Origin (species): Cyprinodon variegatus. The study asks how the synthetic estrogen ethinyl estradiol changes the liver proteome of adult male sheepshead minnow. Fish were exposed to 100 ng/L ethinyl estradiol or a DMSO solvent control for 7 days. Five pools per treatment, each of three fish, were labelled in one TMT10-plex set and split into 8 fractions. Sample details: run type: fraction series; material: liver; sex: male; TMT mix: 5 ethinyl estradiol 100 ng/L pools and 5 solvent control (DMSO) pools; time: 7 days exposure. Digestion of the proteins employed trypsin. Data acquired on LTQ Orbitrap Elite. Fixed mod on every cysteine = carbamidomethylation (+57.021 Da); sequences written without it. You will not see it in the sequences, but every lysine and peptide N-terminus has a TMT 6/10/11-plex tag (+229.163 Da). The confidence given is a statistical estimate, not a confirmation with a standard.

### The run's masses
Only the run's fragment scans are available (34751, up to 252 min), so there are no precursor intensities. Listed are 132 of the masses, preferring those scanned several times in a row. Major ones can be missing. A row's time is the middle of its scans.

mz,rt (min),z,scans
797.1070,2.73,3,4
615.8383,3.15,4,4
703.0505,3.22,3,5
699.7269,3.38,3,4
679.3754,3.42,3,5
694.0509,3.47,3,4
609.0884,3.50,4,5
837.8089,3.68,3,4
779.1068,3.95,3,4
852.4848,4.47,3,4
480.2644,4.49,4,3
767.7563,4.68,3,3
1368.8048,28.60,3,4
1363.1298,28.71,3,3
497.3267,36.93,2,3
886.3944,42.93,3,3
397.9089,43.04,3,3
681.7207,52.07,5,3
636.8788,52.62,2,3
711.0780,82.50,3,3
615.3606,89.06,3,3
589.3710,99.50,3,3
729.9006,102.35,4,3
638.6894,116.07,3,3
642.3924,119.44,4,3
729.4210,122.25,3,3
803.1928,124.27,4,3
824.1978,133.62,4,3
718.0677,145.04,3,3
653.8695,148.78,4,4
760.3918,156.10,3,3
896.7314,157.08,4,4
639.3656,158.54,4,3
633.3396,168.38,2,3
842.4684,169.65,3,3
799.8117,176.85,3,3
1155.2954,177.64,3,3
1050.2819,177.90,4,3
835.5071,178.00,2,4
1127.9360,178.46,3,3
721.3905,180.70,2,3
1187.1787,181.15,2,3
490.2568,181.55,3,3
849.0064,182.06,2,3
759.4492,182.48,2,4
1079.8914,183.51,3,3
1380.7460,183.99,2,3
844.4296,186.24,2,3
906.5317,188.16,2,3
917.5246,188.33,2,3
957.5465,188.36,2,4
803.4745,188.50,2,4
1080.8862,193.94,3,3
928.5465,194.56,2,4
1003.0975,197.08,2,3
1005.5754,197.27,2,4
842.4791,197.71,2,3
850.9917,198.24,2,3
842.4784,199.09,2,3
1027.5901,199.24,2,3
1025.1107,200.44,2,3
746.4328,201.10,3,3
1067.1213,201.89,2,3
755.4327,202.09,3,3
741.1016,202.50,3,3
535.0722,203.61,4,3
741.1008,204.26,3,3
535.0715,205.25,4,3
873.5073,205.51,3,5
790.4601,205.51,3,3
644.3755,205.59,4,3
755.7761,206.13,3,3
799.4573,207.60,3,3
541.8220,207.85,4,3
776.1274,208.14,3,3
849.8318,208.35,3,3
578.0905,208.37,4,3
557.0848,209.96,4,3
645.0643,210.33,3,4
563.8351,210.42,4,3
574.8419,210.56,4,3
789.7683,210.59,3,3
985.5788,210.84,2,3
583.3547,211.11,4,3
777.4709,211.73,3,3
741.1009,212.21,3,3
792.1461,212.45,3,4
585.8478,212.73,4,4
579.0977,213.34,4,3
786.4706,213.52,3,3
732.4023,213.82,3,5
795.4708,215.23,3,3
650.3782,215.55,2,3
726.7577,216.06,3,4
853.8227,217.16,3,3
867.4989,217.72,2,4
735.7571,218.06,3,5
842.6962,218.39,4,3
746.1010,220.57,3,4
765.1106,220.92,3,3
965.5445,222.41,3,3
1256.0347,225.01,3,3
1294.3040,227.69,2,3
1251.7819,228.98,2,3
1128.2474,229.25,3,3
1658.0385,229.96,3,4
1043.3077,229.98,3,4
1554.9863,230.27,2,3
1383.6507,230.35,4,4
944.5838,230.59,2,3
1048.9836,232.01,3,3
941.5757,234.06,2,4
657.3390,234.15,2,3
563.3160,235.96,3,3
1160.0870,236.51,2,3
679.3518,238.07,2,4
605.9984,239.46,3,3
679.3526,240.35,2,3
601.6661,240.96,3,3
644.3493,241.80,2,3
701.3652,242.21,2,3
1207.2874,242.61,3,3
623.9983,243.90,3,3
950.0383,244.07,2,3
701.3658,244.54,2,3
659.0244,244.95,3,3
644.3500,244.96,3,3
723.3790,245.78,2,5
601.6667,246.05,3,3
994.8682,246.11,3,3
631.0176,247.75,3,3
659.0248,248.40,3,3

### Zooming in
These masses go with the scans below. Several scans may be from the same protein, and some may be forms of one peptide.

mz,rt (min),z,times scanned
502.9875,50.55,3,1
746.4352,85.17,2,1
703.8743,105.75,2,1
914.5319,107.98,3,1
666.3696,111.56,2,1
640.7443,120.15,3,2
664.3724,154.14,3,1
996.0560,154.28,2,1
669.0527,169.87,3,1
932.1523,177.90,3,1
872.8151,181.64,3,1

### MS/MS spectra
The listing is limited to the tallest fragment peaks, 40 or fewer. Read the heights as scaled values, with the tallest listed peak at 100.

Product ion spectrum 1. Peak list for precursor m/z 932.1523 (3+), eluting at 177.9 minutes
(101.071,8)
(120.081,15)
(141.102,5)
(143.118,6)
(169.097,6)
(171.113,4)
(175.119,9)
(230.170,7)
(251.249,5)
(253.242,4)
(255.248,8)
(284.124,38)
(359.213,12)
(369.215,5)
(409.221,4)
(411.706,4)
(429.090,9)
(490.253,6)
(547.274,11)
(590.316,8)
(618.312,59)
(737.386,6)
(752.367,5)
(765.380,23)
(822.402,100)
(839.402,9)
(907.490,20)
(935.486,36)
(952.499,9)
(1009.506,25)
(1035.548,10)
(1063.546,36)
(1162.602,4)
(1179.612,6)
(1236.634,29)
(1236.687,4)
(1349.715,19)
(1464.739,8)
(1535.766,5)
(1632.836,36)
Peak annotations:
* 175.12 = y1
* 409.22 = y3
* 752.37 = y6
* 839.40 = y7
* 1009.51 = y9
* 1179.61 = y11
* 590.32 = y11^2+
* 1236.63 = y12
* 1349.72 = y13
* 1464.74 = y14
* 1535.77 = y15
* 1632.84 = y16
* 359.21 = b1
* 490.25 = b2
* 547.27 = b3
* 618.31 = b4
* 765.38 = b5
* 822.40 = b6
* 935.49 = b7
* 1063.55 = b8
* 1162.60 = b9
* 737.39 = a5
* 907.49 = a7
* 1035.55 = a8
* 141.10 = int PA-28
* 143.12 = int GL-28
* 169.10 = int PA
* 171.11 = int GL
* 284.12 = int PAD
* 101.07 = imm Q
* 120.08 = imm F
* 230.17 = intact tag
ID: EMGAFGLQVPADLGGLGLSNTQYAR
P(correct): 0.99
Competing matches: nothing close
Source protein: Very long-chain specific acyl-CoA dehydrogenase, mitochondrial (A0A3Q2CGW1)

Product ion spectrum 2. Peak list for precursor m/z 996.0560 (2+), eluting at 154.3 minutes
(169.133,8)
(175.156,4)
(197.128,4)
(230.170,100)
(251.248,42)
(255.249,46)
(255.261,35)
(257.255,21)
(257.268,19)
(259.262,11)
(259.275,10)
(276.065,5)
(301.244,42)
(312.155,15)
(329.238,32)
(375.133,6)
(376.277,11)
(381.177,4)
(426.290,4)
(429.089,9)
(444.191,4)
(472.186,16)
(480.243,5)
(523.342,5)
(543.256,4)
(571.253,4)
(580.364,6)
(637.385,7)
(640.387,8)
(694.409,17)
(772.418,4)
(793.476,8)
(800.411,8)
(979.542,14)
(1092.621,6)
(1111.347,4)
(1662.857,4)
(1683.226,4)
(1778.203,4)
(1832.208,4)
Peak annotations:
* 376.28 = y1
* 523.34 = y2
* 580.36 = y3
* 637.39 = y4
* 694.41 = y5
* 793.48 = y6
* 979.54 = y8
* 1092.62 = y9
* 1662.86 = y14
* 329.24 = b1
* 426.29 = b2
* 640.39 = b4
* 800.41 = b5
* 301.24 = a1
* 772.42 = a5
* 312.16 = int PVD
* 375.13 = int VDC
* 472.19 = int PVDC
* 571.25 = int PVDCV
* 230.17 = intact tag
ID: VPVDCVLGEVGGGFK
P(correct): 0.99
Competing matches: nothing close
Source protein: Very long-chain specific acyl-CoA dehydrogenase, mitochondrial (A0A3Q2CGW1)

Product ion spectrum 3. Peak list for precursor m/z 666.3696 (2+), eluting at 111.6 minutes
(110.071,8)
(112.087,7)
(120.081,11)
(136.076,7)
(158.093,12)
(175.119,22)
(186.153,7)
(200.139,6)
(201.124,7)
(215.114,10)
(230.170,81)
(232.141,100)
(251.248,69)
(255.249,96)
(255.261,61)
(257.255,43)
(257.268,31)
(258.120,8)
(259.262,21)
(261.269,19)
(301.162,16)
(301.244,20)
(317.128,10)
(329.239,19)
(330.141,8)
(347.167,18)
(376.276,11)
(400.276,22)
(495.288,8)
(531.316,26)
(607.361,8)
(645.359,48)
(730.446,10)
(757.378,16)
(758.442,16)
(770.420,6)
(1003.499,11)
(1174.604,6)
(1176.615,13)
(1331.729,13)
Peak annotations:
* 175.12 = y1
* 232.14 = y2
* 347.17 = y3
* 1003.50 = y9
* 329.24 = b1
* 400.28 = b2
* 531.32 = b3
* 645.36 = b4
* 758.44 = b5
* 158.09 = y1-17
* 215.11 = y2-17
* 330.14 = y3-17
* 301.24 = a1
* 730.45 = a5
* 1331.73 = precursor
* 317.13 = int AMN
* 112.09 = imm R-17
* 230.17 = intact tag
ID: VAMNILNN[+0.9840]GR
P(correct): 0.99
Competing matches: nothing close
Source protein: Very long-chain specific acyl-CoA dehydrogenase, mitochondrial (A0A3Q2CGW1)

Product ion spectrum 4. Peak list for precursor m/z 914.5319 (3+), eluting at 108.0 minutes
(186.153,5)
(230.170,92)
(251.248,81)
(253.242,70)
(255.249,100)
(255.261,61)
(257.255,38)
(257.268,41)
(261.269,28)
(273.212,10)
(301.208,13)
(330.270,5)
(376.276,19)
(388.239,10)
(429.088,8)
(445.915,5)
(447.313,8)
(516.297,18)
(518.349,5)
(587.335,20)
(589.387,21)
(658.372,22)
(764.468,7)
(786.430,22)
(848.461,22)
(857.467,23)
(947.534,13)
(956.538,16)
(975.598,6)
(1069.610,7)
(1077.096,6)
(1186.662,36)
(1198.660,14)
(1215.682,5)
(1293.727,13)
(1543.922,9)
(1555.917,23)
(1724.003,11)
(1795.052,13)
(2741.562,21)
Peak annotations:
* 376.28 = y1
* 447.31 = y2
* 518.35 = y3
* 589.39 = y4
* 848.46 = y7
* 947.53 = y8
* 1186.66 = y11
* 1543.92 = y12
* 301.21 = b1
* 388.24 = b2
* 516.30 = b3
* 587.34 = b4
* 658.37 = b5
* 786.43 = b6
* 857.47 = b7
* 956.54 = b8
* 1069.61 = b9
* 1198.66 = b10
* 1555.92 = b11
* 1724.00 = b13
* 1795.05 = b14
* 1077.10 = b18^2+
* 273.21 = a1
* 2741.56 = precursor
* 230.17 = intact tag
ID: ASQAAQAVLEKPAAVGSDAAAK
P(correct): 0.99
Competing matches: nothing close
Source protein: Very long-chain specific acyl-CoA dehydrogenase, mitochondrial (A0A3Q2CGW1)

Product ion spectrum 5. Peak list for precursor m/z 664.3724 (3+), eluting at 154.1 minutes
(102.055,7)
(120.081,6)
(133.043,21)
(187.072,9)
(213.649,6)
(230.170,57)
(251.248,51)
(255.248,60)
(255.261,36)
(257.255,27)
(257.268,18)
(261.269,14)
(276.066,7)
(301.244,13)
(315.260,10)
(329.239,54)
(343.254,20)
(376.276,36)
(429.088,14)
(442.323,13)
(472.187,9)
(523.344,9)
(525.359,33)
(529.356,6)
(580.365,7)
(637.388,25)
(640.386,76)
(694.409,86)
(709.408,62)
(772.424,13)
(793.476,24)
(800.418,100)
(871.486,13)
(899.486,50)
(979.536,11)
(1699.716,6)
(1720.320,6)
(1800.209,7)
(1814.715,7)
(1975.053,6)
Same neutral mass as scan 2, at another charge and at about the same time. Shared peaks include that scan's b5, y1, y2, y3, y4, y5, y6 and y8.
Peak annotations:
* 376.28 = y1
* 523.34 = y2
* 580.37 = y3
* 637.39 = y4
* 694.41 = y5
* 793.48 = y6
* 979.54 = y8
* 329.24 = b1
* 525.36 = b3
* 640.39 = b4
* 800.42 = b5
* 899.49 = b6
* 301.24 = a1
* 772.42 = a5
* 871.49 = a6
* 187.07 = int GE
* 276.07 = int DC
* 472.19 = int PVDC
* 102.06 = imm E
* 120.08 = imm F
* 133.04 = imm C(cam)
* 230.17 = intact tag
ID: VPVDCVLGEVGGGFK
P(correct): 0.99
Competing matches: nothing close
Source protein: Very long-chain specific acyl-CoA dehydrogenase, mitochondrial (A0A3Q2CGW1)

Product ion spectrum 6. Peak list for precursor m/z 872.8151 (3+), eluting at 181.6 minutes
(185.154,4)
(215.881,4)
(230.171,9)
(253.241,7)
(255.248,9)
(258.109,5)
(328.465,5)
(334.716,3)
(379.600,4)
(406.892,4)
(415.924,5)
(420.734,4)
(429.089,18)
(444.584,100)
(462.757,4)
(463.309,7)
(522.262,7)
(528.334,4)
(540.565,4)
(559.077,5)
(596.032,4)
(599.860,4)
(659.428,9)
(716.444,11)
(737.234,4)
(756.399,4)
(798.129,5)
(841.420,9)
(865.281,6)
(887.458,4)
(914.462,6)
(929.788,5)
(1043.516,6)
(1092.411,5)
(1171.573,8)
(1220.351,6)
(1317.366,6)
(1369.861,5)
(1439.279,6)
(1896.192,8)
Peak annotations:
* 463.31 = y2
* 659.43 = y4
* 716.44 = y5
* 528.33 = b3
* 914.46 = b6
* 1043.52 = b7
* 1171.57 = b8
* 230.17 = intact tag
ID: ALNEEQEQFLQELVGPVSK
P(correct): 0.90
Competing matches: nothing close
Source protein: Very long-chain specific acyl-CoA dehydrogenase, mitochondrial (A0A3Q2CGW1)

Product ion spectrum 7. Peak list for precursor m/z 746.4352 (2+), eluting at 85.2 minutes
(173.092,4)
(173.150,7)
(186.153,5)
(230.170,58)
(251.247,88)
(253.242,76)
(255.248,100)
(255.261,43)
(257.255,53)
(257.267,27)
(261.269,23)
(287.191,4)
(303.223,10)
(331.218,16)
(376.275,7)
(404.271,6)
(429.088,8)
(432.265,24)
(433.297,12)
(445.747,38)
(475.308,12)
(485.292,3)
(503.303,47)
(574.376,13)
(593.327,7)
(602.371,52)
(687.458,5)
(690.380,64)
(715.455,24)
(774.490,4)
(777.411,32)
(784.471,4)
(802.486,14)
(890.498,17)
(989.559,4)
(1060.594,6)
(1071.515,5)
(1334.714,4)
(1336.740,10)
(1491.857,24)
Peak annotations:
* 376.28 = y1
* 433.30 = y2
* 593.33 = y3
* 690.38 = y4
* 777.41 = y5
* 890.50 = y6
* 445.75 = y6^2+
* 989.56 = y7
* 1060.59 = y8
* 331.22 = b1
* 432.27 = b2
* 503.30 = b3
* 602.37 = b4
* 715.46 = b5
* 802.49 = b6
* 485.29 = b3-18
* 784.47 = b6-18
* 303.22 = a1
* 404.27 = a2
* 475.31 = a3
* 574.38 = a4
* 687.46 = a5
* 774.49 = a6
* 1491.86 = precursor
* 173.09 = int TA
* 230.17 = intact tag
ID: TTAVLSPCGK
P(correct): 0.99
Competing matches: nothing close
Source protein: Very long-chain specific acyl-CoA dehydrogenase, mitochondrial (A0A3Q2CGW1)

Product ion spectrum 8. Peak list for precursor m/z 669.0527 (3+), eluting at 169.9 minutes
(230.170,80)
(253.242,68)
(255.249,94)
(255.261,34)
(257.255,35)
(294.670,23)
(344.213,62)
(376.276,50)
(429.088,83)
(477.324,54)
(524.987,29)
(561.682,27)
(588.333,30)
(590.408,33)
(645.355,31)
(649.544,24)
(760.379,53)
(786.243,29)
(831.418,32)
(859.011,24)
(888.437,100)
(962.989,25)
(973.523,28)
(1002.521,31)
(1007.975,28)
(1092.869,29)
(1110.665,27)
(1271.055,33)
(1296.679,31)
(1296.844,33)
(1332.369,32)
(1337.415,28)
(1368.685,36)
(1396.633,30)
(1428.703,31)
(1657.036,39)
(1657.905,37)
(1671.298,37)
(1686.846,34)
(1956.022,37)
Peak annotations:
* 376.28 = y1
* 477.32 = y2
* 590.41 = y3
* 344.21 = b1
* 588.33 = b3
* 645.36 = b4
* 760.38 = b5
* 831.42 = b6
* 888.44 = b7
* 230.17 = intact tag
ID: NPFGN[+0.9840]AGLLTAEITK
P(correct): 0.99
Competing matches: nothing close
Source protein: Very long-chain specific acyl-CoA dehydrogenase, mitochondrial (A0A3Q2CGW1)

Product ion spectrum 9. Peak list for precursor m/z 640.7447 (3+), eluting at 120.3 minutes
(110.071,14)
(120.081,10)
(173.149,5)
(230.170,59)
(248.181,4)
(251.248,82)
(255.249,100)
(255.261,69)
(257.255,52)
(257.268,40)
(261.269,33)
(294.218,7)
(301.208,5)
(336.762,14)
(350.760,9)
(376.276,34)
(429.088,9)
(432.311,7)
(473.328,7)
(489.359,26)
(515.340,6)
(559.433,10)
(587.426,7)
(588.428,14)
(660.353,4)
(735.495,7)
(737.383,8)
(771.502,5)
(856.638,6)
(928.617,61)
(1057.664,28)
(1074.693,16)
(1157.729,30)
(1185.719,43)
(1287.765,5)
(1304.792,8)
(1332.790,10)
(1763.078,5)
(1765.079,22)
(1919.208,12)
Peak annotations:
* 376.28 = y1
* 489.36 = y2
* 588.43 = y3
* 735.50 = y4
* 587.43 = b1
* 294.22 = b1^2+
* 350.76 = b2^2+
* 928.62 = b4
* 1057.66 = b5
* 1185.72 = b6
* 1332.79 = b7
* 559.43 = a1
* 1157.73 = a6
* 1304.79 = a7
* 120.08 = imm F
* 230.17 = intact tag
ID: KIIDEQFVLK
P(correct): 0.99
Competing matches: nothing close
Source protein: Very long-chain specific acyl-CoA dehydrogenase, mitochondrial (A0A3Q2CGW1)

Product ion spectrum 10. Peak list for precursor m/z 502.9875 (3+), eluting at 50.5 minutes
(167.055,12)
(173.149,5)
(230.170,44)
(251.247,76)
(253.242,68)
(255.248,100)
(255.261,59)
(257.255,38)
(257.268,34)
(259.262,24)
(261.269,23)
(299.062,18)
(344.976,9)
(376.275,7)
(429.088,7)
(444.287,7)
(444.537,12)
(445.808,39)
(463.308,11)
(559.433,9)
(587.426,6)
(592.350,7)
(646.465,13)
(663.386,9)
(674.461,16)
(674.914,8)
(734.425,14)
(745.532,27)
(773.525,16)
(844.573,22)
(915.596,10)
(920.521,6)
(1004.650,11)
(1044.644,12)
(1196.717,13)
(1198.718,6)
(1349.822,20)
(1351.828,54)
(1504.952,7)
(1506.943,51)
Peak annotations:
* 376.28 = y1
* 463.31 = y2
* 592.35 = y3
* 663.39 = y4
* 734.43 = y5
* 920.52 = y7
* 587.43 = b1
* 674.46 = b2
* 773.53 = b3
* 844.57 = b4
* 915.60 = b5
* 1044.64 = b6
* 559.43 = a1
* 646.47 = a2
* 745.53 = a3
* 1506.94 = precursor
* 230.17 = intact tag
ID: KSVAAESK
P(correct): 0.99
Competing matches: nothing close
Source protein: Very long-chain specific acyl-CoA dehydrogenase, mitochondrial (A0A3Q2CGW1)

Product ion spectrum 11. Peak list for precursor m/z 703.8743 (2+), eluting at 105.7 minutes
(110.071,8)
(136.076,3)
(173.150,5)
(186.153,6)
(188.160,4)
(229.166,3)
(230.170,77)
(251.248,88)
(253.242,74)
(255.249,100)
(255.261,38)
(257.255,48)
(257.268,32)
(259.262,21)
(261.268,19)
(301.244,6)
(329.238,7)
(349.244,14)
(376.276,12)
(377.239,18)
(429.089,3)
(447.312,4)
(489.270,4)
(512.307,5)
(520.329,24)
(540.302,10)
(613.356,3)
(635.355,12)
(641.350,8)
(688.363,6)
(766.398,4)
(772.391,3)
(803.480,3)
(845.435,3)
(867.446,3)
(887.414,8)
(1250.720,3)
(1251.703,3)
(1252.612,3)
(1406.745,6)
Peak annotations:
* 376.28 = y1
* 520.33 = y3
* 635.36 = y4
* 766.40 = y5
* 867.45 = y6
* 377.24 = b1
* 540.30 = b2
* 641.35 = b3
* 772.39 = b4
* 887.41 = b5
* 349.24 = a1
* 512.31 = a2
* 613.36 = a3
* 1406.75 = precursor
* 136.08 = imm Y
* 230.17 = intact tag
ID: FYTMN[+0.9840]GSK
P(correct): 0.99
Competing matches: nothing close
Source protein: Very long-chain specific acyl-CoA dehydrogenase, mitochondrial (A0A3Q2CGW1)

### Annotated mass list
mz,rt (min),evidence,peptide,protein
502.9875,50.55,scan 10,KSVAAESK,"Very long-chain specific acyl-CoA dehydrogenase, mitochondrial (A0A3Q2CGW1)"
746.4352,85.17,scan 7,TTAVLSPCGK,"Very long-chain specific acyl-CoA dehydrogenase, mitochondrial (A0A3Q2CGW1)"
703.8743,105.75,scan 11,FYTMN[+0.9840]GSK,"Very long-chain specific acyl-CoA dehydrogenase, mitochondrial (A0A3Q2CGW1)"
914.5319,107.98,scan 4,ASQAAQAVLEKPAAVGSDAAAK,"Very long-chain specific acyl-CoA dehydrogenase, mitochondrial (A0A3Q2CGW1)"
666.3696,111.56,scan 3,VAMNILNN[+0.9840]GR,"Very long-chain specific acyl-CoA dehydrogenase, mitochondrial (A0A3Q2CGW1)"
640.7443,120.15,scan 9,KIIDEQFVLK,"Very long-chain specific acyl-CoA dehydrogenase, mitochondrial (A0A3Q2CGW1)"
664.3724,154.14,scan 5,VPVDCVLGEVGGGFK,"Very long-chain specific acyl-CoA dehydrogenase, mitochondrial (A0A3Q2CGW1)"
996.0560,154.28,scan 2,VPVDCVLGEVGGGFK,"Very long-chain specific acyl-CoA dehydrogenase, mitochondrial (A0A3Q2CGW1)"
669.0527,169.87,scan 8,NPFGN[+0.9840]AGLLTAEITK,"Very long-chain specific acyl-CoA dehydrogenase, mitochondrial (A0A3Q2CGW1)"
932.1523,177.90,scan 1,EMGAFGLQVPADLGGLGLSNTQYAR,"Very long-chain specific acyl-CoA dehydrogenase, mitochondrial (A0A3Q2CGW1)"
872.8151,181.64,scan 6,ALNEEQEQFLQELVGPVSK,"Very long-chain specific acyl-CoA dehydrogenase, mitochondrial (A0A3Q2CGW1)"

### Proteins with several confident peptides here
- Scans 1, 2, 3, 4, 5, 6, 7, 8, 9, 10 and 11: 10 peptides of Very long-chain specific acyl-CoA dehydrogenase, mitochondrial (A0A3Q2CGW1). These scans cover residues 43-64, 68-75, 97-115, 142-166, 234-251, 321-345, 497-511 and 561-570 of its 658 residues.